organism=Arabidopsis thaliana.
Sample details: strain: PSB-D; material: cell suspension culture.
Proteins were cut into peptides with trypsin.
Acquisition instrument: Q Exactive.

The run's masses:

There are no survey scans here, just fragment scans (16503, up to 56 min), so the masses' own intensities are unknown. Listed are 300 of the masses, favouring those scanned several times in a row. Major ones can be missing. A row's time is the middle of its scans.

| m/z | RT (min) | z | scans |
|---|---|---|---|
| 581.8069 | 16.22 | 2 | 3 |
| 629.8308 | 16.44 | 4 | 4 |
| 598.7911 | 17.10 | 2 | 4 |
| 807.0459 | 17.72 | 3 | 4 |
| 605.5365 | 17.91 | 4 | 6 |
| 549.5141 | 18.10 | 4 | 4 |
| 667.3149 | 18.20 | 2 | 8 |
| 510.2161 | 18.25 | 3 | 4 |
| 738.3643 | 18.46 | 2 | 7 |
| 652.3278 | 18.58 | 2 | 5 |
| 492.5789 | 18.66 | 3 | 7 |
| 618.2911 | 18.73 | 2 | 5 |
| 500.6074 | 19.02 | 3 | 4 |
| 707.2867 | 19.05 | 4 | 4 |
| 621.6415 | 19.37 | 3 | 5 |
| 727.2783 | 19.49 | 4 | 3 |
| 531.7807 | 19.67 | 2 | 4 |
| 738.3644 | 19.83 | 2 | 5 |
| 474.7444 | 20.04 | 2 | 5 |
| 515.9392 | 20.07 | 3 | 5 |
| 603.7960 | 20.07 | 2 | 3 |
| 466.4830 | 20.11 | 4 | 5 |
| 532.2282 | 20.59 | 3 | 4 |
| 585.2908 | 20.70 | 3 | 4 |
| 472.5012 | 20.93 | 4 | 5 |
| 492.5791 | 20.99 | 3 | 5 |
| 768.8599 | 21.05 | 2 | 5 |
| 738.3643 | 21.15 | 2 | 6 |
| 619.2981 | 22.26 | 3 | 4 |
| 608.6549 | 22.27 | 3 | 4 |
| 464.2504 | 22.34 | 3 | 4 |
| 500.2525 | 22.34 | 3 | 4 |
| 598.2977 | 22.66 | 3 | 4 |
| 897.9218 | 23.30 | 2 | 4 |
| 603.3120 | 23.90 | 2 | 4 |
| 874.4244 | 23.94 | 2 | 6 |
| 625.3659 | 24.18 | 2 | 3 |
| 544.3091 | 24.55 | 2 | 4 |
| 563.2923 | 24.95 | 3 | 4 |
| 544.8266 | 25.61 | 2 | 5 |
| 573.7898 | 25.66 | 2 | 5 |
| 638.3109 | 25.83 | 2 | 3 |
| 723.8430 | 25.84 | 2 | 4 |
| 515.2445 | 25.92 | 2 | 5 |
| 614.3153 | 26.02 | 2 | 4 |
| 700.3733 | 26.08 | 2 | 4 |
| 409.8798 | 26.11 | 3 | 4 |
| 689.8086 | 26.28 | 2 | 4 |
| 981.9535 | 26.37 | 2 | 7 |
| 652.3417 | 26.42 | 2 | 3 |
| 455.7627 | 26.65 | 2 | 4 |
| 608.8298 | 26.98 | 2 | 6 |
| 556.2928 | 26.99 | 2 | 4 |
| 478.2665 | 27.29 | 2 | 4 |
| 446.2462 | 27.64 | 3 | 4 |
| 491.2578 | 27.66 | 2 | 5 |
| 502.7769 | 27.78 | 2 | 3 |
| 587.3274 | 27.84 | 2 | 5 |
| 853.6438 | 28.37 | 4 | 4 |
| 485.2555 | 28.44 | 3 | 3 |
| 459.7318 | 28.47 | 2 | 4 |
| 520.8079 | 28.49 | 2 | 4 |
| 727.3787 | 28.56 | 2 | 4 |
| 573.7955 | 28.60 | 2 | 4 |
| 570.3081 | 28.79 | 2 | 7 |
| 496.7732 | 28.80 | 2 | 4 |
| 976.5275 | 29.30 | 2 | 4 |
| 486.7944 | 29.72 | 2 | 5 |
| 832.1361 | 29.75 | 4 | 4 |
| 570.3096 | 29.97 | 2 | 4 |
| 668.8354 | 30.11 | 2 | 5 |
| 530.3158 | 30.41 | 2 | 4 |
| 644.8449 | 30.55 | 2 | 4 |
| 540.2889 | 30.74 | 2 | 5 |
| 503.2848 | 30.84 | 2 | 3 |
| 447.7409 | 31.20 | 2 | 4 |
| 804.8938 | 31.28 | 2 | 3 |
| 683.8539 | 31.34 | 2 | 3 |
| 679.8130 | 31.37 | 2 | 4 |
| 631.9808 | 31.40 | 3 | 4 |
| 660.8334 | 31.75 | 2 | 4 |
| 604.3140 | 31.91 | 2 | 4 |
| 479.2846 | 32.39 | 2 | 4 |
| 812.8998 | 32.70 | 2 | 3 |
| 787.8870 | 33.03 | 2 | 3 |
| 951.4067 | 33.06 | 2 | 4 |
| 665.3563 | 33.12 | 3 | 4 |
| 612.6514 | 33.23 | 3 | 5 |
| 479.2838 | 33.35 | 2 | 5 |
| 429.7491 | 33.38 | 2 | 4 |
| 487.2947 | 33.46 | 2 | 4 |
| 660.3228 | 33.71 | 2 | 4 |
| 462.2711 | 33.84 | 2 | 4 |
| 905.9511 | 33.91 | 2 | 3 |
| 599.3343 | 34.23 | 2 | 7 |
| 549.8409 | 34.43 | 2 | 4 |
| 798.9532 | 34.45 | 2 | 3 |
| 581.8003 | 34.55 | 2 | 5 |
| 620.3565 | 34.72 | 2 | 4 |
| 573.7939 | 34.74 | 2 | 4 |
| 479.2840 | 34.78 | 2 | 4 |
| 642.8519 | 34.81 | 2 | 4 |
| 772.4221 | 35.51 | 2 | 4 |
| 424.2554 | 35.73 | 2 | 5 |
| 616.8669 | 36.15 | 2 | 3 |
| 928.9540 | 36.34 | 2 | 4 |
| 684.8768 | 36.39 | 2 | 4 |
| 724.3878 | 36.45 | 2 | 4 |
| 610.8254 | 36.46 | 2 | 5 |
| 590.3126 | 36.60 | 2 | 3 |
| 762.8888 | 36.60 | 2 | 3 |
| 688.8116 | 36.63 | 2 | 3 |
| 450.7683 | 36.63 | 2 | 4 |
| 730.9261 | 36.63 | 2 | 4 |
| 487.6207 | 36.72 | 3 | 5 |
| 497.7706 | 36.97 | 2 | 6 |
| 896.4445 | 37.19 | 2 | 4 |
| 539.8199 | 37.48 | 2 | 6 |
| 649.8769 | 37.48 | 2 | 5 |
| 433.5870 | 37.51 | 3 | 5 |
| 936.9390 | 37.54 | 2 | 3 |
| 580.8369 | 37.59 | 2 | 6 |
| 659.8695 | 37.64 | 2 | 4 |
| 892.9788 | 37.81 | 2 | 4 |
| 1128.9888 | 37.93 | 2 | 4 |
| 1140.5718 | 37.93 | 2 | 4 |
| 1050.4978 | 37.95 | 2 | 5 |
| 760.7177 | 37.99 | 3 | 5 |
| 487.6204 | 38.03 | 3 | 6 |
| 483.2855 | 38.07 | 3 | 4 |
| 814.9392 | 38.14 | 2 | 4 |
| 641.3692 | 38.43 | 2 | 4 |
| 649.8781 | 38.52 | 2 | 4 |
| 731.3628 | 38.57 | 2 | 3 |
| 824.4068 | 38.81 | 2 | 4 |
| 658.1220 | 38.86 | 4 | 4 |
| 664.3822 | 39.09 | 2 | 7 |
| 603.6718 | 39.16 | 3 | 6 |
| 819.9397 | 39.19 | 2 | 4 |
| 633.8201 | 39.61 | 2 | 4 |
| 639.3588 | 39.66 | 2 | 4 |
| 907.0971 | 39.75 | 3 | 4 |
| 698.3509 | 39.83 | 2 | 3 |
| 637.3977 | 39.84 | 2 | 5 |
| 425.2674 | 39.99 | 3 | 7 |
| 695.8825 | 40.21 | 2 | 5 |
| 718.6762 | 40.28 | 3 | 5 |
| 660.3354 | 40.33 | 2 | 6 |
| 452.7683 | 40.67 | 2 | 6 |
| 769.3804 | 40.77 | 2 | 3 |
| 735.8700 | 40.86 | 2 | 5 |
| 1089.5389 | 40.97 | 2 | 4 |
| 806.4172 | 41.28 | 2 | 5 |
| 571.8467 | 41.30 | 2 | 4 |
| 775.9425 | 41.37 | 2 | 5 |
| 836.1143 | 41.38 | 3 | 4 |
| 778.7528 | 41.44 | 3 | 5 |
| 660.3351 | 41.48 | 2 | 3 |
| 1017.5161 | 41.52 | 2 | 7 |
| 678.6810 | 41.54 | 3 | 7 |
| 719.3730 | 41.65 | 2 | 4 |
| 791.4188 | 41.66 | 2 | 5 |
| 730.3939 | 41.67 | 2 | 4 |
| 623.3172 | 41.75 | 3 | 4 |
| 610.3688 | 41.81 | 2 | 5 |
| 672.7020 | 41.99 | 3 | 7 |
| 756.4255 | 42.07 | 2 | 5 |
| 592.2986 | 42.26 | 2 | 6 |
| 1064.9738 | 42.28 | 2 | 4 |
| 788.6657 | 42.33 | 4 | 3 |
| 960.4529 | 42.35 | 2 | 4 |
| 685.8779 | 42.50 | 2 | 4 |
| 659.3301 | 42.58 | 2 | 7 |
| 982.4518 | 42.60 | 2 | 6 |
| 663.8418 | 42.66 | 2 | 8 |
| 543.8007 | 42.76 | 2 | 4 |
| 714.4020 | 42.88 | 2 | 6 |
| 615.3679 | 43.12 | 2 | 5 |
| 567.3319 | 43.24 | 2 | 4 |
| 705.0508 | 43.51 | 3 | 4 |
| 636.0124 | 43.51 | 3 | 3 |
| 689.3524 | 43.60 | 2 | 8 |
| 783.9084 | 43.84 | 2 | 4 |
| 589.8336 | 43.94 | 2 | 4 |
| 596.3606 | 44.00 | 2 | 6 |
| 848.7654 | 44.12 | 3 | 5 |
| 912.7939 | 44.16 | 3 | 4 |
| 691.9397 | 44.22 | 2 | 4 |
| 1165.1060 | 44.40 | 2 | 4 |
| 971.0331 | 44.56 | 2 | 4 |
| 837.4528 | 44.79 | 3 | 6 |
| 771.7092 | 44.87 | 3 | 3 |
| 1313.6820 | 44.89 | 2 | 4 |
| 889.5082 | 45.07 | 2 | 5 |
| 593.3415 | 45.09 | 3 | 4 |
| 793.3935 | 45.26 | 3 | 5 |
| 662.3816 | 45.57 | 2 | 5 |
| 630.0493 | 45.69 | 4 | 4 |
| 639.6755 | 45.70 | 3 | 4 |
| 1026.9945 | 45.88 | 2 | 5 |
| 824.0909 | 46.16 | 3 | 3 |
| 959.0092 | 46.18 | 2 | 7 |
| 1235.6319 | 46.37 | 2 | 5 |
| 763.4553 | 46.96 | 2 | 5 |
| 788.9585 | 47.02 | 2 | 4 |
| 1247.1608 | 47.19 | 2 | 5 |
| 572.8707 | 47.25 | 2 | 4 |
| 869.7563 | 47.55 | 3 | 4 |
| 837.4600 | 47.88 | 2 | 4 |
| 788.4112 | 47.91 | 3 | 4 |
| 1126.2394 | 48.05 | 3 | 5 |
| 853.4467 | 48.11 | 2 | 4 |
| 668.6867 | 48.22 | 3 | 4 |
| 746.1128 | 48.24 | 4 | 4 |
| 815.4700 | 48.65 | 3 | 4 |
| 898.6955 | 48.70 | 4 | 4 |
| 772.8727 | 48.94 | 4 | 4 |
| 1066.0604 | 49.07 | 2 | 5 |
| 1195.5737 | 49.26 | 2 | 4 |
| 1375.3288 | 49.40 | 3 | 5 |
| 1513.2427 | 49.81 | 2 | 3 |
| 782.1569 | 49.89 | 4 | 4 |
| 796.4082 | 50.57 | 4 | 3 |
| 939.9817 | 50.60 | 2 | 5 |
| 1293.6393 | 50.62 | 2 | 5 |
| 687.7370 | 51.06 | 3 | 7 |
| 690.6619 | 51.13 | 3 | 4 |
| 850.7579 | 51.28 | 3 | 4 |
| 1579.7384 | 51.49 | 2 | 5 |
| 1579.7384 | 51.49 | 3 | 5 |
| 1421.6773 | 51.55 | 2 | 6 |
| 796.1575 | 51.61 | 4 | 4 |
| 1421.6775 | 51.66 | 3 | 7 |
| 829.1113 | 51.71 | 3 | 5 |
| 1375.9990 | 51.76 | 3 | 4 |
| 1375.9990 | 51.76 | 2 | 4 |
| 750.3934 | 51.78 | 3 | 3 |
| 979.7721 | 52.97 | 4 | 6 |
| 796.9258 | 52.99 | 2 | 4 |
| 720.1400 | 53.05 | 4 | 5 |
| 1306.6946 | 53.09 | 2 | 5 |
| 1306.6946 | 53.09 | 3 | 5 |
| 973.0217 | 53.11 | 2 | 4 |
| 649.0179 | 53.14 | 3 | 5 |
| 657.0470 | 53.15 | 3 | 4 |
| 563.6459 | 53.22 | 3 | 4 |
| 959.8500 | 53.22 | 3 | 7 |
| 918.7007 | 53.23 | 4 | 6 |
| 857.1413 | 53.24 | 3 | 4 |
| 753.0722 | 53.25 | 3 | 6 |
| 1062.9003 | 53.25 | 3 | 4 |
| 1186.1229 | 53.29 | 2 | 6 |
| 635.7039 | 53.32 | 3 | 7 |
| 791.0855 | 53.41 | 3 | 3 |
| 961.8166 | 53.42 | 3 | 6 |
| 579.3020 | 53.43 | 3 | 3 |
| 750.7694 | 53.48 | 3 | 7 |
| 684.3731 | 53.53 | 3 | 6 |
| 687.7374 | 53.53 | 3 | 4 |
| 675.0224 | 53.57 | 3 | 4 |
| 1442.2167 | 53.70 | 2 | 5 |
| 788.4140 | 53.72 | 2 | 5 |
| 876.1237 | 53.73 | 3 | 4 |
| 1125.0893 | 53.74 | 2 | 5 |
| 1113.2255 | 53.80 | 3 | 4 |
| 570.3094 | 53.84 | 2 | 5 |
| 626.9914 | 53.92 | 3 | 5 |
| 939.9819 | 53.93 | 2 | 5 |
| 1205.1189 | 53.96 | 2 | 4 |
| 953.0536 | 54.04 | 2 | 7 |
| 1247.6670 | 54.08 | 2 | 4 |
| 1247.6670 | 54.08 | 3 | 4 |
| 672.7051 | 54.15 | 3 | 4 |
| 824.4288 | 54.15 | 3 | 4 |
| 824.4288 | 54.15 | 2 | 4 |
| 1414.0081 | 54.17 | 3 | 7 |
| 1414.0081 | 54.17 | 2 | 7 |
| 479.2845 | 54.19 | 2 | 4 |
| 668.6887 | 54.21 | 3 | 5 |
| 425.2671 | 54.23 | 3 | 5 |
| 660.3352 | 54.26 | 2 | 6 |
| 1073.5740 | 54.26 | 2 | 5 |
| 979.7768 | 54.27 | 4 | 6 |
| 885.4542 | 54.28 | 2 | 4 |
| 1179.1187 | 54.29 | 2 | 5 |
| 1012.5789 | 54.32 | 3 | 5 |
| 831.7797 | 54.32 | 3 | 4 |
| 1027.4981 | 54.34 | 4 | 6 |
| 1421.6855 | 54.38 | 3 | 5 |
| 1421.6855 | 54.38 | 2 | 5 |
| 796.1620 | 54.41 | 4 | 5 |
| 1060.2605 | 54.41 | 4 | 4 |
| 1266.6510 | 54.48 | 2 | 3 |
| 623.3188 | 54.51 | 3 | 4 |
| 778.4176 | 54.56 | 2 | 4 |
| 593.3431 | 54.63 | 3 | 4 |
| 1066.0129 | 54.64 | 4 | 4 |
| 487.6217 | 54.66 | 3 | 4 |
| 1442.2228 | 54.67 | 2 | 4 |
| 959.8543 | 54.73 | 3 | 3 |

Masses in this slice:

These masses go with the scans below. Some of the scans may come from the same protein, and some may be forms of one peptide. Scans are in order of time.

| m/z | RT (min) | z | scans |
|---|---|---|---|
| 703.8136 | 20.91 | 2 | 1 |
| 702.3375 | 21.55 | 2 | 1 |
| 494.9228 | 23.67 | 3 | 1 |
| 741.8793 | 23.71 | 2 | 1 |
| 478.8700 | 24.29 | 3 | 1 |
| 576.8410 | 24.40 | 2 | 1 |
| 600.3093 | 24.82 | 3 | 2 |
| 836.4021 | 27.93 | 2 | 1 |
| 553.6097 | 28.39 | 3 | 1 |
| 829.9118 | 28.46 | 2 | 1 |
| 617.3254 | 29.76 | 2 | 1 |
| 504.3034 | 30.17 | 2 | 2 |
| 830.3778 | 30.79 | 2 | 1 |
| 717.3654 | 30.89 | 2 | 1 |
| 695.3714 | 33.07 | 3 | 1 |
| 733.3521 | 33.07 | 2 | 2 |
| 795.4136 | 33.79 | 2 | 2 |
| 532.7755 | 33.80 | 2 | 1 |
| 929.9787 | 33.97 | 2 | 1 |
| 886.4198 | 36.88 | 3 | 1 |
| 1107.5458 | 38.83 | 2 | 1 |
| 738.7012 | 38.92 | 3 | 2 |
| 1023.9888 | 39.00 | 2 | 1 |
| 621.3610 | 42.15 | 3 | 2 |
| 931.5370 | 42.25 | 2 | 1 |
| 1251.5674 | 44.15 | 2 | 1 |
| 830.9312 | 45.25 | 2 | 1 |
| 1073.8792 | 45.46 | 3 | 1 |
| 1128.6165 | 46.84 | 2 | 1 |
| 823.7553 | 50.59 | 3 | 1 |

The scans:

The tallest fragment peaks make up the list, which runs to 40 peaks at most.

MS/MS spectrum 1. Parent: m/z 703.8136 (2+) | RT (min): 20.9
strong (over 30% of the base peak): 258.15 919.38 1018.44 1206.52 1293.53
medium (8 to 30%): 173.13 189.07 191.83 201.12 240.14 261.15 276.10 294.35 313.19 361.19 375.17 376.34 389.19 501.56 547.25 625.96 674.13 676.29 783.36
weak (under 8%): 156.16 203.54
Sequences that fit:
* ISGMVNEEGNDNK (confident, 99%)
Fragment matches: 173.13 a2, 189.07 GM internal, 201.12 b2, 240.14 b3-H2O, 258.15 b3, 261.15 y2, 276.10 SGM internal, 361.19 a4, 375.17 SGMV internal, 389.19 b4, 547.25 y5, 676.29 y6, 919.38 y8, 1018.44 y9, 1206.52 y11, 1293.53 y12

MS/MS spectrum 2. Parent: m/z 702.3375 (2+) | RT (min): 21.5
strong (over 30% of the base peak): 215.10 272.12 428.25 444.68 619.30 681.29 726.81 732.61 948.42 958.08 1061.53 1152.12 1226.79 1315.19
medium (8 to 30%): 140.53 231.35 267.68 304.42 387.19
Sequences that fit:
* VDGAINTEAEQEK (probable, 90%)
Fragment matches: 215.10 b2, 272.12 b3, 387.19 y3-NH3, 948.42 y8, 1061.53 y9

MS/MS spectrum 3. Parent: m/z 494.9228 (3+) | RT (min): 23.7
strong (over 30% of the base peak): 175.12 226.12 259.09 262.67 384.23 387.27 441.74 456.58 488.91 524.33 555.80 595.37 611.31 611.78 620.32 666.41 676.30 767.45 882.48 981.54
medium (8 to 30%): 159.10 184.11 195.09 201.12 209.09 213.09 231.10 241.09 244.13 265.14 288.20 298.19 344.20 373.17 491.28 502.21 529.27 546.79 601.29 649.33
Sequences that fit:
* DKEEVDTAAHVIR (confident, 99%)
Fragment matches: 175.12 y1, 226.12 b2-H2O, 231.10 EE-CO internal, 244.13 b2, 259.09 EE internal, 262.67 y4++, 288.20 y2, 298.19 y5++, 373.17 b3, 384.23 y7++, 387.27 y3, 441.74 y8++, 456.58 y12+++, 488.91 parent-H2O+++, 491.28 y9++, 502.21 b4, 524.33 y4, 546.79 y10-H2O++, 555.80 y10++, 595.37 y5, 601.29 b5, 611.31 y11-H2O++, 620.32 y11++, 666.41 y6, 767.45 y7, 882.48 y8, 981.54 y9

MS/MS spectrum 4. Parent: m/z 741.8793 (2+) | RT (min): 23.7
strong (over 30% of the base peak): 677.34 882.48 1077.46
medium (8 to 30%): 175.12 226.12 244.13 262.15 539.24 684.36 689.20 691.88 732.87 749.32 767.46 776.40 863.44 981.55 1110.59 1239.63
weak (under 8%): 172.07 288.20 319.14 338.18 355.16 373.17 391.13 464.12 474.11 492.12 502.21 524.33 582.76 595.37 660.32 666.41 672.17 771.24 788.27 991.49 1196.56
Same neutral mass as scan 3, at another charge and at about the same time. The peaks in common include that scan's y1, y2, y4, y5, y6, y7, y8 and y9.
Sequences that fit:
* DKEEVDTAAHVIR (confident, 99%)
Fragment matches: 175.12 y1, 226.12 b2-H2O, 244.13 b2, 288.20 y2, 355.16 b3-H2O, 373.17 b3, 502.21 b4, 524.33 y4, 595.37 y5, 666.41 y6, 684.36 y12++, 732.87 parent-H2O++, 767.46 y7, 882.48 y8, 981.55 y9, 1110.59 y10, 1239.63 y11

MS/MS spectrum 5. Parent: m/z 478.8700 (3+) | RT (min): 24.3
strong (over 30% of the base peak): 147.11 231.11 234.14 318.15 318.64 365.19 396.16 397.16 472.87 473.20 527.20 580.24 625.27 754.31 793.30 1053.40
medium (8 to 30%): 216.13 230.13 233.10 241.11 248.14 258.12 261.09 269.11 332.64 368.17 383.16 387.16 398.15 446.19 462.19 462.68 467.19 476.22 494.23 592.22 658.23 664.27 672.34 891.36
Sequences that fit:
* QFHMHEMEMSK (confident, 99%)
Fragment matches: 147.11 y1, 216.13 y2-H2O, 233.10 EM-CO internal, 234.14 y2, 241.11 HM-CO internal, 248.14 a2, 258.12 b2-H2O, 261.09 EM internal, 269.11 HM internal, 332.64 b5-NH3++, 365.19 y3, 387.16 y9+++, 396.16 b3-NH3, 397.16 b6-NH3++, 398.15 MHE internal, 446.19 y7++, 462.68 b7-NH3++, 472.87 parent-H2O+++, 473.20 parent-NH3+++, 476.22 y4-H2O, 494.23 y4, 580.24 y9++, 625.27 y5, 664.27 b5-NH3, 754.31 y6, 793.30 b6-NH3, 891.36 y7, 1053.40 b8-NH3

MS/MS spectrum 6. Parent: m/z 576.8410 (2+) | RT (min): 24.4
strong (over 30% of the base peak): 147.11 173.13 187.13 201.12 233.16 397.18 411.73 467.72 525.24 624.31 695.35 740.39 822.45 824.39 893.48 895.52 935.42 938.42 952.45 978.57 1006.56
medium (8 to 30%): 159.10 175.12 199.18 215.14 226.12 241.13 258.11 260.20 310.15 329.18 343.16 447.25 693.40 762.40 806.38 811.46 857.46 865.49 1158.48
Sequences that fit:
* TRPGPALEAIK (confident, 99%)
Fragment matches: 147.11 y1, 226.12 GPA internal, 241.13 b2-NH3, 260.20 y2, 411.73 b8++, 447.25 b9++, 693.40 b7, 822.45 b8, 865.49 a9, 893.48 b9, 895.52 y9, 978.57 a10, 1006.56 b10
Probable co-eluting peptide: SLQEAVQSHGP [z=2] - 201.12 b2, 310.15 y3, 329.18 b3, 397.18 y4, 525.24 y5, 624.31 y6, 695.35 y7, 824.39 y8, 952.45 y9

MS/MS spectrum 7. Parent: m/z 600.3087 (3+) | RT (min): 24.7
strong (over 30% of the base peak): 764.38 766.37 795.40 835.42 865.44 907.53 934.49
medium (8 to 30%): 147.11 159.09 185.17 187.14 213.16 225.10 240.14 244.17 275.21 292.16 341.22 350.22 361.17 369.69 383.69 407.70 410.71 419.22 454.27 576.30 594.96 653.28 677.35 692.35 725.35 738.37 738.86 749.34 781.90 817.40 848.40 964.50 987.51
Sequences that fit:
* WNHTNLVVASTGEDKK (confident, 99%)
Fragment matches: 147.11 y1, 159.09 imm(W), 185.17 LV-CO internal, 213.16 LV internal, 275.21 y2, 383.69 b6++, 576.30 y5, 653.28 b5, 677.35 y6, 738.37 a6, 749.34 b6-NH3, 764.38 y7, 766.37 b6, 817.40 y8-H2O, 835.42 y8, 848.40 b7-NH3, 865.44 b7, 934.49 y9, 964.50 b8

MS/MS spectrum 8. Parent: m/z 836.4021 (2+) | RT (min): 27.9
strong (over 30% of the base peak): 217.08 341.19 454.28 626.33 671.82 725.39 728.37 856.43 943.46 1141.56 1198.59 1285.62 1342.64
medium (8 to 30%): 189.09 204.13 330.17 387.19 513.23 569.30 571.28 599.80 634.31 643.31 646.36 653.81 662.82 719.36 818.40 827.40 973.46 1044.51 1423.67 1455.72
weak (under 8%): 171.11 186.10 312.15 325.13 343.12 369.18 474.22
Sequences that fit:
* SEIGSGPTSMVGDIHGK (confident, 99%)
Fragment matches: 171.11 IG internal, 189.09 a2, 204.13 y2, 217.08 b2, 312.15 b3-H2O, 330.17 b3, 341.19 y3, 369.18 b4-H2O, 387.19 b4, 454.28 y4, 474.22 b5, 513.23 b6-H2O, 569.30 y5, 571.28 y11++, 599.80 y12++, 626.33 y6, 634.31 y13-H2O++, 643.31 y13++, 662.82 y14-H2O++, 671.82 y14++, 719.36 y15-H2O++, 725.39 y7, 728.37 y15++, 827.40 parent-H2O++, 856.43 y8, 943.46 y9, 1044.51 y10, 1141.56 y11, 1198.59 y12, 1285.62 y13, 1342.64 y14, 1455.72 y15

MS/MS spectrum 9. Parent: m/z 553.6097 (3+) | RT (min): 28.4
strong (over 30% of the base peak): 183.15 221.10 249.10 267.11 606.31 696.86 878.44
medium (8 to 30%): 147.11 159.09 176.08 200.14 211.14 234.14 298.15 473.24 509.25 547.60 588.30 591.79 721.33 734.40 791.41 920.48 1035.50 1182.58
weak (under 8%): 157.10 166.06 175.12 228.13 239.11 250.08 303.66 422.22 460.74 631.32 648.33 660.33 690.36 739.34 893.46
Sequences that fit:
* EHPIFDWKPSSTSK (confident, 99%)
Fragment matches: 147.11 y1, 159.09 imm(W), 183.15 PI-CO internal, 211.14 PI internal, 234.14 y2, 239.11 a2, 249.10 b2-H2O, 267.11 b2, 303.66 y6++, 422.22 y4, 460.74 y8++, 473.24 PIFD internal, 509.25 y5, 547.60 parent-H2O+++, 588.30 y6-H2O, 591.79 y10++, 606.31 y6, 648.33 y11++, 696.86 y12++, 721.33 b6-H2O, 734.40 y7, 739.34 b6, 920.48 y8, 1035.50 y9, 1182.58 y10

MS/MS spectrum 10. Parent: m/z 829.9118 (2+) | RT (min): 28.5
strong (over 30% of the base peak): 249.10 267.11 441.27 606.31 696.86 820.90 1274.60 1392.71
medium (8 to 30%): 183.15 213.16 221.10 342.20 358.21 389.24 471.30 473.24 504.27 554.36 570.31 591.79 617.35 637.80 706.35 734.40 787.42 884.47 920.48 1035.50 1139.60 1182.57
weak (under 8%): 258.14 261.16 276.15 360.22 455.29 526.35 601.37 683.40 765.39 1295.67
The same neutral mass as scan 9, at another charge and at about the same time. The peaks in common include that scan's b2, y6, y7, y8, y9, y10, y10++ and y12++.
Sequences that fit:
* EHPIFDWKPSSTSK (confident, 99%)
Fragment matches: 249.10 b2-H2O, 267.11 b2, 473.24 PIFD internal, 591.79 y10++, 606.31 y6, 696.86 y12++, 734.40 y7, 765.39 y13++, 820.90 parent-H2O++, 920.48 y8, 1035.50 y9, 1182.57 y10, 1295.67 y11, 1392.71 y12

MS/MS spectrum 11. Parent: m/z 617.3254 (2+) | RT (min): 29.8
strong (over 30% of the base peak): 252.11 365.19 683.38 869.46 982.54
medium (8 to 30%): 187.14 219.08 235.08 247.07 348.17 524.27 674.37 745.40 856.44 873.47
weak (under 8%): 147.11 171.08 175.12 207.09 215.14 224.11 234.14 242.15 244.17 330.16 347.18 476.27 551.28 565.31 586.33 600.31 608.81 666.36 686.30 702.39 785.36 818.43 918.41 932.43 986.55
Sequences that fit:
* NHLWPSGPLGR (confident, 99%)
Fragment matches: 175.12 y1, 224.11 a2, 235.08 b2-NH3, 252.11 b2, 347.18 b3-H2O, 348.17 b3-NH3, 365.19 b3, 551.28 b4, 586.33 y6, 608.81 parent-NH3++, 666.36 y7-NH3, 683.38 y7, 869.46 y8, 982.54 y9

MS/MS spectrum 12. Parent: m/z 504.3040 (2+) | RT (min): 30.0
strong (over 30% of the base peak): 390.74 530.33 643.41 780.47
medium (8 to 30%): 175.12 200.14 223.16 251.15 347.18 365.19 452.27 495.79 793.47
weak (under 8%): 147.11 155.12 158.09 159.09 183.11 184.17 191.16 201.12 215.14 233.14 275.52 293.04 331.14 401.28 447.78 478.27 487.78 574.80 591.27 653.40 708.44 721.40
Sequences that fit:
* NLHIEILR (confident, 99%)
Fragment matches: 158.09 y1-NH3, 175.12 y1, 200.14 a2, 223.16 LH-CO internal, 251.15 LH internal, 347.18 b3-H2O, 365.19 b3, 390.74 y6++, 401.28 y3, 478.27 b4, 495.79 parent-NH3++, 530.33 y4, 643.41 y5, 780.47 y6

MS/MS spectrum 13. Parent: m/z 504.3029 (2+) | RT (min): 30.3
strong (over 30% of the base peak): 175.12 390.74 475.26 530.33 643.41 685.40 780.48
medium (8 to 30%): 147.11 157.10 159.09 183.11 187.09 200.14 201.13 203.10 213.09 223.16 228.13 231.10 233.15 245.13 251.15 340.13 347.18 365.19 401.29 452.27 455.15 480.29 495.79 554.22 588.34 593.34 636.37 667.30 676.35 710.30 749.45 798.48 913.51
Same precursor as scan 12 and at about the same time. Shared peaks include that scan's b3, y1, y3, y4, y5, y6 and y6++.
Sequences that fit:
* NLHIEILR (confident, 99%)
Fragment matches: 175.12 y1, 200.14 a2, 223.16 LH-CO internal, 228.13 b2, 251.15 LH internal, 347.18 b3-H2O, 365.19 b3, 390.74 y6++, 401.29 y3, 495.79 parent-NH3++, 530.33 y4, 643.41 y5, 780.48 y6

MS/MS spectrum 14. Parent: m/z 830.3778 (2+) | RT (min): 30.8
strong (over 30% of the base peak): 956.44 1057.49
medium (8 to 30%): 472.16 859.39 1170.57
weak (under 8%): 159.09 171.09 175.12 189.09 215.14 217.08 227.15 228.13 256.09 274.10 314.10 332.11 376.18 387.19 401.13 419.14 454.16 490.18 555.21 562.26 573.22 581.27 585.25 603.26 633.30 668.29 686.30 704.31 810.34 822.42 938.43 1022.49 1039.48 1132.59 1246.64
Sequences that fit:
* SEDSALTPPEAWGGDK (confident, 99%)
Fragment matches: 189.09 a2, 215.14 LT internal, 217.08 b2, 256.09 DSA-H2O internal, 274.10 DSA internal, 314.10 b3-H2O, 332.11 b3, 376.18 y4, 387.19 DSAL internal, 401.13 b4-H2O, 419.14 b4, 472.16 b5-H2O, 490.18 b5, 562.26 y5, 581.27 PPEAW internal, 585.25 b6-H2O, 603.26 b6, 633.30 y6, 686.30 b7-H2O, 704.31 b7, 859.39 y8, 938.43 y9-H2O, 956.44 y9, 1039.48 y10-H2O, 1057.49 y10, 1170.57 y11

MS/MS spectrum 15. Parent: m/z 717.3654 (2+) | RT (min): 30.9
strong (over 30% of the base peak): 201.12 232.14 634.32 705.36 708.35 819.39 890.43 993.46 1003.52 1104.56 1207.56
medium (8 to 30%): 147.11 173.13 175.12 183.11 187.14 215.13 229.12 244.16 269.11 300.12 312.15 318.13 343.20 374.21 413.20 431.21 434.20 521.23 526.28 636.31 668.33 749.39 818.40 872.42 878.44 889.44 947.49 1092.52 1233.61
Sequences that fit:
* LSETLANALSSN(+0.98)GR (confident, 99%)
Fragment matches: 173.13 a2, 175.12 y1, 183.11 b2-H2O, 201.12 b2, 232.14 y2, 300.12 SET-H2O internal, 312.15 b3-H2O, 318.13 SET internal, 413.20 b4-H2O, 431.21 b4, 434.20 y4, 521.23 y5, 526.28 b5-H2O, 634.32 y6, 705.36 y7, 708.35 parent-H2O++, 819.39 y8, 872.42 y9-H2O, 890.43 y9, 1003.52 y10, 1104.56 y11, 1233.61 y12

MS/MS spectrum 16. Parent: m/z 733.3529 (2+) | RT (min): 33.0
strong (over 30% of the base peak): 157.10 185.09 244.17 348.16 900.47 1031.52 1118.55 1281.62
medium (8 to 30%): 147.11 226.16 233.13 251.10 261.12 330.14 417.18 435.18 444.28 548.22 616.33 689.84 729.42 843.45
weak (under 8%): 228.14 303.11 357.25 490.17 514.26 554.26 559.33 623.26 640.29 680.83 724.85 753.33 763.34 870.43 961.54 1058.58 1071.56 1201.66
Sequences that fit:
* SPYSMGNLGDSLPK (confident, 99%)
Fragment matches: 147.11 y1, 157.10 a2, 185.09 b2, 226.16 y2-H2O, 228.14 NL internal, 233.13 PY-CO internal, 244.17 y2, 251.10 YS internal, 261.12 PY internal, 303.11 MGN internal, 330.14 b3-H2O, 348.16 b3, 357.25 y3, 417.18 b4-H2O, 435.18 b4, 444.28 y4, 548.22 b5-H2O, 616.33 y6, 680.83 y13-H2O++, 689.84 y13++, 724.85 parent-NH3++, 729.42 y7, 843.45 y8, 900.47 y9, 1031.52 y10, 1118.55 y11, 1281.62 y12

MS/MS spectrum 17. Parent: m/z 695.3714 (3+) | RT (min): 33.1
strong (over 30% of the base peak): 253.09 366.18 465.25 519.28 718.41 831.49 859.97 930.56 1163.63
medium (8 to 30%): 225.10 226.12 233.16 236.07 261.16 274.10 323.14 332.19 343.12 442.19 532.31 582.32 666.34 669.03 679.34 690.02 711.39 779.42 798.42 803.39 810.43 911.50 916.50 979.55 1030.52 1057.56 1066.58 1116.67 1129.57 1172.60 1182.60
Sequences that fit:
* DHLVVDNKPSSLLFPSSTK (confident, 99%)
Fragment matches: 225.10 a2, 233.16 LF-CO internal, 253.09 b2, 261.16 LF internal, 366.18 b3, 465.25 b4, 519.28 y5, 582.32 y11++, 666.34 y6, 679.34 b6, 779.42 y7, 810.43 y15++, 859.97 y16++, 916.50 y17++, 979.55 y9, 1066.58 y10, 1163.63 y11

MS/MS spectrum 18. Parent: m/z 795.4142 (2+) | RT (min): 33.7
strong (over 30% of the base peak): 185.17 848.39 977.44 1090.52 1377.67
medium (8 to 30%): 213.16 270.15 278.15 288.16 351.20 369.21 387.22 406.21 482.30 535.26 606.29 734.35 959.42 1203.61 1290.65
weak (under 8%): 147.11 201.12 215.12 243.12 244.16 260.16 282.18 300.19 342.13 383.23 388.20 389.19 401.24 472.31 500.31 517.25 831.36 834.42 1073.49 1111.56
Sequences that fit:
* VLSSILENQAEQMK (confident, 99%)
Fragment matches: 147.11 y1, 185.17 a2, 201.12 LS internal, 213.16 b2, 270.15 LSS-H2O internal, 278.15 y2, 282.18 b3-H2O, 288.16 LSS internal, 300.19 b3, 369.21 b4-H2O, 387.22 b4, 388.20 y3-H2O, 389.19 y3-NH3, 401.24 LSSI internal, 406.21 y3, 472.31 a5, 482.30 b5-H2O, 500.31 b5, 517.25 y4-H2O, 535.26 y4, 606.29 y5, 734.35 y6, 831.36 y7-NH3, 848.39 y7, 959.42 y8-H2O, 977.44 y8, 1073.49 y9-NH3, 1090.52 y9, 1203.61 y10, 1290.65 y11, 1377.67 y12

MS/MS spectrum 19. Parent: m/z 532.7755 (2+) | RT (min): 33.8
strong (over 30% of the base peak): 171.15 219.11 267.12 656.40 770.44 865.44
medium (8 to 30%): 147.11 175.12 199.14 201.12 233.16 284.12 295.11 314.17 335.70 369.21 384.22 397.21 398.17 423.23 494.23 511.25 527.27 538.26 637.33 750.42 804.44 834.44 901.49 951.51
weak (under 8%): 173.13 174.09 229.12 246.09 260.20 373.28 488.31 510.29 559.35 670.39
Sequences that fit:
* YMNPADILK (confident, 99%)
Fragment matches: 147.11 y1, 260.20 y2, 267.12 a2, 284.12 PAD internal, 295.11 b2, 373.28 y3, 397.21 PADI internal, 398.17 NPAD internal, 488.31 y4, 510.29 PADIL internal, 559.35 y5, 656.40 y6, 770.44 y7, 901.49 y8
Probable co-eluting peptide: VVDIVDTFR [z=2] - 175.12 y1, 199.14 b2, 314.17 b3, 423.23 y3, 538.26 y4, 637.33 y5, 750.42 y6, 865.44 y7

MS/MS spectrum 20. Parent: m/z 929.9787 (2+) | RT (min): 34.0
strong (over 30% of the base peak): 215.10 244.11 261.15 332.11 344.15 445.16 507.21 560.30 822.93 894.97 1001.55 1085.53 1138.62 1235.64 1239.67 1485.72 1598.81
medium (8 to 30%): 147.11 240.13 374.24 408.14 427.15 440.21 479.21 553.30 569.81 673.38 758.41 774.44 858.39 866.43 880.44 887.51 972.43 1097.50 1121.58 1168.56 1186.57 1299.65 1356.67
Sequences that fit:
* VDEYITHNLTLGEINK (confident, 99%)
Fragment matches: 147.11 y1, 215.10 b2, 261.15 y2, 344.15 b3, 374.24 y3, 408.14 DEY internal, 479.21 a4, 507.21 b4, 560.30 y5, 569.81 y10++, 673.38 y6, 758.41 y13++, 774.44 y7, 822.93 y14++, 858.39 b7, 880.44 y15++, 887.51 y8, 972.43 b8, 1001.55 y9, 1085.53 b9, 1121.58 y10-NH3, 1138.62 y10, 1168.56 b10-H2O, 1186.57 b10, 1239.67 y11, 1299.65 b11, 1356.67 b12, 1485.72 b13, 1598.81 b14

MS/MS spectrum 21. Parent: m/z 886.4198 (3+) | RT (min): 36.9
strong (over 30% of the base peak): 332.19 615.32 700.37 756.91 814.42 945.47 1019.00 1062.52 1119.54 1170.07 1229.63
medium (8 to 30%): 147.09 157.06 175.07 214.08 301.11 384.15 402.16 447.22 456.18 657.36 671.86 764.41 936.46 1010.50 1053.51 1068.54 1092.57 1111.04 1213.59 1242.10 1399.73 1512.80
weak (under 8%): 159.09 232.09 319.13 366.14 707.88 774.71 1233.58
Sequences that fit:
* SSGSTNSFDFDLGLGSSQGRPLN(+0.98)GQK (confident, 99%)
Fragment matches: 157.06 b2-H2O, 175.07 b2, 214.08 b3-H2O, 232.09 b3, 301.11 b4-H2O, 319.13 b4, 332.19 y3, 402.16 b5-H2O, 447.22 y4, 615.32 y12++, 657.36 y6, 671.86 y13++, 700.37 y14++, 756.91 y15++, 814.42 y16++, 936.46 y18-H2O++, 945.47 y18++, 1010.50 y19-NH3++, 1019.00 y19++, 1053.51 y20-H2O++, 1062.52 y20++, 1068.54 y10-NH3, 1111.04 y21-NH3++, 1119.54 y21++, 1170.07 y22++, 1213.59 y23++, 1229.63 y12, 1233.58 y24-NH3++, 1242.10 y24++, 1399.73 y14, 1512.80 y15

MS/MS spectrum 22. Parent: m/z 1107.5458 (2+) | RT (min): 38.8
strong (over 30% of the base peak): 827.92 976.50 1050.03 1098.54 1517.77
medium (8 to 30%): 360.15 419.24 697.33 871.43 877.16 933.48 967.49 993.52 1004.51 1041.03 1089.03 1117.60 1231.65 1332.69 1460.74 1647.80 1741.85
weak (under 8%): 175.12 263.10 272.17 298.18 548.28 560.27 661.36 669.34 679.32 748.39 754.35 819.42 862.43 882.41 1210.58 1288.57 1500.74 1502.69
Sequences that fit:
* DFPLSHGQTNLANASLEFPR (confident, 99%)
Fragment matches: 175.12 y1, 263.10 b2, 272.17 y2, 298.18 PLS internal, 360.15 b3, 419.24 y3, 548.28 y4, 560.27 b5, 661.36 y5, 669.34 a6, 679.32 b6-H2O, 697.33 b6, 748.39 y6, 754.35 b7, 827.92 y15++, 862.43 y16-H2O++, 871.43 y16++, 882.41 b8, 933.48 y8, 967.49 y18-H2O++, 976.50 y18++, 1004.51 y9, 1041.03 y19-H2O++, 1050.03 y19++, 1098.54 parent-H2O++, 1117.60 y10, 1210.58 b11, 1231.65 y11, 1332.69 y12, 1460.74 y13, 1500.74 y14-NH3, 1517.77 y14, 1741.85 y16

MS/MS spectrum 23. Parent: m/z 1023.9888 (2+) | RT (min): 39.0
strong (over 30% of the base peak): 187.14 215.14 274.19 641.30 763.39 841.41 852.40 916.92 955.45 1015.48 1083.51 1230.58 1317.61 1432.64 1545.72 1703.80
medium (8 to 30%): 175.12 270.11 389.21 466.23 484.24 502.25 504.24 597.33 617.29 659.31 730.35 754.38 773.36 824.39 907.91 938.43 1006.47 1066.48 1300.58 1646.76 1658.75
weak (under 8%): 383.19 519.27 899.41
Sequences that fit:
* TLEGTLDSFQNSIHDDVR (confident, 99%)
Fragment matches: 175.12 y1, 187.14 a2, 215.14 b2, 274.19 y2, 383.19 b4-H2O, 389.21 y3, 484.24 b5-H2O, 502.25 b5, 504.24 y4, 597.33 b6-H2O, 641.30 y5, 659.31 y11++, 730.35 b7, 754.38 y6, 773.36 y13++, 824.39 y7-NH3, 841.41 y7, 852.40 y15++, 907.91 y16-H2O++, 916.92 y16++, 938.43 y8-NH3, 955.45 y8, 1015.48 parent-NH3++, 1066.48 y9-NH3, 1083.51 y9, 1230.58 y10, 1300.58 y11-NH3, 1317.61 y11, 1432.64 y12, 1545.72 y13, 1646.76 y14, 1658.75 b15, 1703.80 y15

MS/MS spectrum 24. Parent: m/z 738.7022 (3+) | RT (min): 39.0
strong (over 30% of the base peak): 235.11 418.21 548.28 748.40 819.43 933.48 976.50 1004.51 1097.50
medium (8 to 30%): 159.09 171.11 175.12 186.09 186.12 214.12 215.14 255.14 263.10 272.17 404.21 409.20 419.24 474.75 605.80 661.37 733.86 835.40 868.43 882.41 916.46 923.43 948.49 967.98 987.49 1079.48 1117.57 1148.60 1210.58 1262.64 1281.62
Same neutral mass as scan 22, at another charge and at about the same time. Shared peaks include scan 22's y2, y3, y4, y5, y6, y8, y9 and y18++.
Sequences that fit:
* DFPLSHGQTNLANASLEFPR (confident, 99%)
Fragment matches: 175.12 y1, 186.09 GQ internal, 235.11 a2, 255.14 y2-NH3, 263.10 b2, 272.17 y2, 419.24 y3, 548.28 y4, 605.80 b11++, 661.37 y5, 733.86 b14++, 748.40 y6, 819.43 y7, 882.41 b8, 933.48 y8, 967.98 y18-NH3++, 976.50 y18++, 987.49 y9-NH3, 1004.51 y9, 1079.48 b10-H2O, 1097.50 b10, 1210.58 b11, 1281.62 b12

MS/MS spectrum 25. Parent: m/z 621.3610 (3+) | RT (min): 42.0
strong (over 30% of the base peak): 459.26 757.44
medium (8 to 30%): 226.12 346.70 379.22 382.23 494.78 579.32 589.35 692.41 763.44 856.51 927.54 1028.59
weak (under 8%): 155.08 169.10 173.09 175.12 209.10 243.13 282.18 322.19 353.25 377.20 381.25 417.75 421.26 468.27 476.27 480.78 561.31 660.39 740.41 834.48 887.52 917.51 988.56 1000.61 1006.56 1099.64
Sequences that fit:
* HAIVSAIAATAVPALVMAR (confident, 99%)
Fragment matches: 155.08 AT-H2O internal, 169.10 PA internal, 173.09 AT internal, 175.12 y1, 209.10 b2, 282.18 PAL internal, 322.19 b3, 346.70 b7++, 377.20 y3, 379.22 y7++, 381.25 VPAL internal, 382.23 b8++, 417.75 b9++, 421.26 b4, 459.26 b10-H2O++, 468.27 b10++, 476.27 y4, 494.78 b11-H2O++, 561.31 b6-H2O, 579.32 b6, 589.35 y5, 660.39 y6, 692.41 b7, 740.41 y7-NH3, 757.44 y7, 763.44 b8, 834.48 b9, 856.51 y8, 917.51 b10-H2O, 927.54 y9, 988.56 b11-H2O, 1006.56 b11, 1028.59 y10, 1099.64 y11

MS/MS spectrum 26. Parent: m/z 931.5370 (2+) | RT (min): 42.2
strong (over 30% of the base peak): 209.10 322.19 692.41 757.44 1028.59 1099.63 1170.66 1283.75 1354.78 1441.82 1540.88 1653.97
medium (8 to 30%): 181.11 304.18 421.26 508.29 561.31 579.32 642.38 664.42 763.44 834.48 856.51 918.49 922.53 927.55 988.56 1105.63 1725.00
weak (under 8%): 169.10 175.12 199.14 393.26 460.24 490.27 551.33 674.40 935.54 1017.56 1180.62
Same neutral mass as scan 25, at another charge and at about the same time. The peaks in common include that scan's b8, b9, y1, y7, y8, y9, y10 and y11.
Sequences that fit:
* HAIVSAIAATAVPALVMAR (confident, 99%)
Fragment matches: 169.10 PA internal, 175.12 y1, 181.11 a2, 209.10 b2, 304.18 b3-H2O, 322.19 b3, 393.26 a4, 421.26 b4, 490.27 b5-H2O, 508.29 b5, 551.33 a6, 561.31 b6-H2O, 579.32 b6, 642.38 y13++, 664.42 a7, 674.40 b7-H2O, 692.41 b7, 757.44 y7, 763.44 b8, 834.48 b9, 856.51 y8, 922.53 parent-H2O++, 927.55 y9, 935.54 b10, 988.56 b11-H2O, 1028.59 y10, 1099.63 y11, 1105.63 b12, 1170.66 y12, 1283.75 y13, 1354.78 y14, 1441.82 y15, 1540.88 y16, 1653.97 y17, 1725.00 y18

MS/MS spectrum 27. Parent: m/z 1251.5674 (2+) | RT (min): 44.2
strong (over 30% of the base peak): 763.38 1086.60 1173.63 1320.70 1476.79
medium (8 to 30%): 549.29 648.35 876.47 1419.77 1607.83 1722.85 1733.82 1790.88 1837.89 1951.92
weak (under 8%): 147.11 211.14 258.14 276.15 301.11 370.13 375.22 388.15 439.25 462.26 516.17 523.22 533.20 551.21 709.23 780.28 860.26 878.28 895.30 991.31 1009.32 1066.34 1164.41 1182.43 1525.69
Sequences that fit:
* ANDSYNDDMGVFSPIIDVSSVEK (confident, 99%)
Fragment matches: 147.11 y1, 211.14 PI internal, 258.14 y2-H2O, 276.15 y2, 301.11 b3, 370.13 b4-H2O, 375.22 y3, 388.15 b4, 439.25 PIID internal, 462.26 y4, 523.22 a5, 533.20 b5-H2O, 549.29 y5, 551.21 b5, 648.35 y6, 763.38 y7, 780.28 b7, 876.47 y8, 878.28 b8-NH3, 895.30 b8, 1009.32 b9-NH3, 1066.34 b10-NH3, 1086.60 y10, 1173.63 y11, 1182.43 b11, 1320.70 y12, 1419.77 y13, 1476.79 y14, 1607.83 y15, 1722.85 y16, 1837.89 y17, 1951.92 y18

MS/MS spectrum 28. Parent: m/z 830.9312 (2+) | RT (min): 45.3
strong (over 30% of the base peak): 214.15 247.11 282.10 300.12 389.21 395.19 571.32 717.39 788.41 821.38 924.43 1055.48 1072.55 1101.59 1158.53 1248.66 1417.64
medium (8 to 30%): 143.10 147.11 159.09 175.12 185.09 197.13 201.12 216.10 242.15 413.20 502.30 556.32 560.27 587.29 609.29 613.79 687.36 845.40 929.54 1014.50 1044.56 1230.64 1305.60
Sequences that fit:
* DPSLFGDLVGSAIGQGK (confident, 99%)
Fragment matches: 147.11 y1, 185.09 a2, 201.12 SL internal, 216.10 GSA internal, 242.15 AIG internal, 282.10 b3-H2O, 300.12 b3, 389.21 y4, 395.19 b4-H2O, 413.20 b4, 502.30 y5, 560.27 b5, 717.39 y8, 845.40 b8, 929.54 y10, 1044.56 y11, 1101.59 y12, 1230.64 y13-H2O, 1248.66 y13

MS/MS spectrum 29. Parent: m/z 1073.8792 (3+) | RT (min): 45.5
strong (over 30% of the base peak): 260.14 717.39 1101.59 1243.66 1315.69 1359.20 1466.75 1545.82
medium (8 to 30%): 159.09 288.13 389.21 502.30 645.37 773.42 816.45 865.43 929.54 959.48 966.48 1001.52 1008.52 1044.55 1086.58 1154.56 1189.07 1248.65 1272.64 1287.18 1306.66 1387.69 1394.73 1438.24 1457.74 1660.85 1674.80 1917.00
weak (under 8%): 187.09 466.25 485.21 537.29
Against scan 28, this peptide measures about 1558.77 Da heavier. Recurring here: scan 28's y4, y5, y8, y10, y12 and y13.
Sequences that fit:
* TWGSASGSGSGIGIVNKDPSLFGDLVGSAIGQGK (confident, 99%)
Fragment matches: 159.09 imm(W), 260.14 a2, 288.13 b2, 389.21 y4, 485.21 b5-H2O, 502.30 y5, 717.39 y8, 773.42 y16++, 816.45 y9, 929.54 y10, 1001.52 y20++, 1086.58 y22++, 1101.59 y12, 1243.66 y26++, 1248.65 y13, 1287.18 y27++, 1315.69 y28++, 1359.20 y29++, 1394.73 y30++, 1438.24 y31++, 1457.74 y32-H2O++, 1466.75 y32++, 1545.82 y16, 1660.85 y17, 1674.80 b18

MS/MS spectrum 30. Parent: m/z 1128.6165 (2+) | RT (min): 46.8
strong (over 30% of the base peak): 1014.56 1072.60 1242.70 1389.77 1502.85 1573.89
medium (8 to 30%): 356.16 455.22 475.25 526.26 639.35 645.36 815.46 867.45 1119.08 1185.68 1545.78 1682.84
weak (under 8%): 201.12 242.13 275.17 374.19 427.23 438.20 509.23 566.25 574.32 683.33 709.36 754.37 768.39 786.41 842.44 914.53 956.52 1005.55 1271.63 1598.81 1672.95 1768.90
Sequences that fit:
* VEPGSNVAIFGLGTVGLAVAEGAK (confident, 99%)
Fragment matches: 201.12 a2, 275.17 y3, 356.16 PGSN internal, 455.22 PGSNV internal, 475.25 y5, 526.26 PGSNVA internal, 566.25 b6-H2O, 574.32 y6, 645.36 y7, 683.33 b7, 754.37 b8, 815.46 y9, 867.45 b9, 914.53 y10, 1005.55 y22-H2O++, 1014.56 y22++, 1072.60 y12, 1185.68 y13, 1242.70 y14, 1389.77 y15, 1502.85 y16, 1573.89 y17, 1672.95 y18

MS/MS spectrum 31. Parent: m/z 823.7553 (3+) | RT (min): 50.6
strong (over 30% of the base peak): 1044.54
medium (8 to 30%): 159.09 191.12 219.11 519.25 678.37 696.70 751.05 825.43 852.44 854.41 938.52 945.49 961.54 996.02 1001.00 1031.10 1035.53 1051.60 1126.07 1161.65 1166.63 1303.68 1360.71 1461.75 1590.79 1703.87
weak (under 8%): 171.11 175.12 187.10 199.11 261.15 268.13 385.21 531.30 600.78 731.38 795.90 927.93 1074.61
Sequences that fit:
* AFYPTSVLETGHDILFFWVAR (confident, 99%)
Fragment matches: 159.09 imm(W), 171.11 VA internal, 175.12 y1, 191.12 a2, 199.11 PT internal, 219.11 b2, 385.21 PTSV internal, 531.30 y4, 678.37 y5, 696.70 y18+++, 731.38 y12++, 751.05 y19+++, 795.90 y13++, 825.43 y6, 852.44 y14++, 938.52 y7, 945.49 y16++, 996.02 y17++, 1035.53 y18-H2O++, 1044.54 y18++, 1051.60 y8, 1126.07 y19++, 1166.63 y9, 1303.68 y10, 1360.71 y11, 1461.75 y12, 1590.79 y13, 1703.87 y14

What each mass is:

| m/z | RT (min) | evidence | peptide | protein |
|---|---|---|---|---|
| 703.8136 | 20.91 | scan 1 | ISGMVNEEGNDNK | Low temperature viability protein (A0A5S9XJE9) |
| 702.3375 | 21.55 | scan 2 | VDGAINTEAEQEK | TWN2 |
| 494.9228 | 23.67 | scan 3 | DKEEVDTAAHVIR | Low temperature viability protein (A0A5S9XJE9) |
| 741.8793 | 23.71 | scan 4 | DKEEVDTAAHVIR | Low temperature viability protein (A0A5S9XJE9) |
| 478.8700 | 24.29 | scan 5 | QFHMHEMEMSK | NEDD1 |
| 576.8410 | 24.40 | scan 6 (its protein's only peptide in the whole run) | TRPGPALEAIK | VPS60-2 (rests on one peptide) |
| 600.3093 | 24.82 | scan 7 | WNHTNLVVASTGEDKK | NEDD1 |
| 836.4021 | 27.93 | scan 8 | SEIGSGPTSMVGDIHGK | Tetratricopeptide repeat (TPR)-like superfamily protein (A0A654F7W2) |
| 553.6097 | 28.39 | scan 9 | EHPIFDWKPSSTSK | NEDD1 |
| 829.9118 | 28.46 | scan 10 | EHPIFDWKPSSTSK | NEDD1 |
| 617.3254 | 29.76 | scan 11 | NHLWPSGPLGR | NEDD1 |
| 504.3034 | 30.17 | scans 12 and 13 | NLHIEILR | NEDD1 |
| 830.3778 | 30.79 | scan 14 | SEDSALTPPEAWGGDK | NEDD1 |
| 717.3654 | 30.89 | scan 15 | LSETLANALSSN(+0.98)GR | Low temperature viability protein (A0A5S9XJE9) |
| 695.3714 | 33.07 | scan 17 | DHLVVDNKPSSLLFPSSTK | a variant or close relative of NEDD1 |
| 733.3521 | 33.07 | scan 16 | SPYSMGNLGDSLPK | Tetratricopeptide repeat (TPR)-like superfamily protein (A0A654F7W2) |
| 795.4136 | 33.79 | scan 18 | VLSSILENQAEQMK | NEDD1 |
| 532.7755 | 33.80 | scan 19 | YMNPADILK | Low temperature viability protein (A0A5S9XJE9) |
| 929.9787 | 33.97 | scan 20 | VDEYITHNLTLGEINK | ADH2 |
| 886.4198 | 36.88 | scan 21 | SSGSTNSFDFDLGLGSSQGRPLN(+0.98)GQK | Tetratricopeptide repeat (TPR)-like superfamily protein (A0A654F7W2) |
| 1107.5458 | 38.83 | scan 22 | DFPLSHGQTNLANASLEFPR | a variant or close relative of NEDD1 |
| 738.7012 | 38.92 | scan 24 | DFPLSHGQTNLANASLEFPR | a variant or close relative of NEDD1 |
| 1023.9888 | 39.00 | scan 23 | TLEGTLDSFQNSIHDDVR | NEDD1 |
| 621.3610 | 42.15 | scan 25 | HAIVSAIAATAVPALVMAR | RPL4D (or a close relative) |
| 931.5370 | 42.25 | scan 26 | HAIVSAIAATAVPALVMAR | RPL4D (or a close relative) |
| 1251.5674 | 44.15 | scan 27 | ANDSYNDDMGVFSPIIDVSSVEK | NEDD1 |
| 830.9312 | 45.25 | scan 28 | DPSLFGDLVGSAIGQGK | Tetratricopeptide repeat (TPR)-like superfamily protein (A0A654F7W2) |
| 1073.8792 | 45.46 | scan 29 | TWGSASGSGSGIGIVNKDPSLFGDLVGSAIGQGK | Tetratricopeptide repeat (TPR)-like superfamily protein (A0A654F7W2) |
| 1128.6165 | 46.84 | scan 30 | VEPGSNVAIFGLGTVGLAVAEGAK | ADH2 |
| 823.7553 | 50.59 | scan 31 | AFYPTSVLETGHDILFFWVAR | TWN2 |

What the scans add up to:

- Scans 1, 3, 4, 15 and 19: 4 peptides of Low temperature viability protein (C24_LOCUS15236, A0A5S9XJE9). These scans cover residues 146-158, 309-317, 324-336 and 397-410 of its 505 residues.
- Scans 2 and 31: 2 peptides of Valine--tRNA ligase, mitochondrial 1 (TWN2, P93736). These scans cover residues 645-665 and 1029-1041 of its 1108 residues.
- Scans 5, 7, 9, 10, 11, 12, 13, 14, 17, 18, 22, 23, 24 and 27: 11 peptides of Protein NEDD1 (NEDD1, B3H5K9) or of its close relatives.
- Scans 8, 16, 21, 28 and 29: 5 peptides of Tetratricopeptide repeat (TPR)-like superfamily protein (At3g16760, A0A654F7W2). These scans cover residues 9-34, 71-121 and 142-155 of its 475 residues.
- Scans 20 and 30: 2 peptides of Alcohol dehydrogenase class-3 (ADH2, Q96533). These scans cover residues 192-215 and 345-360 of its 379 residues.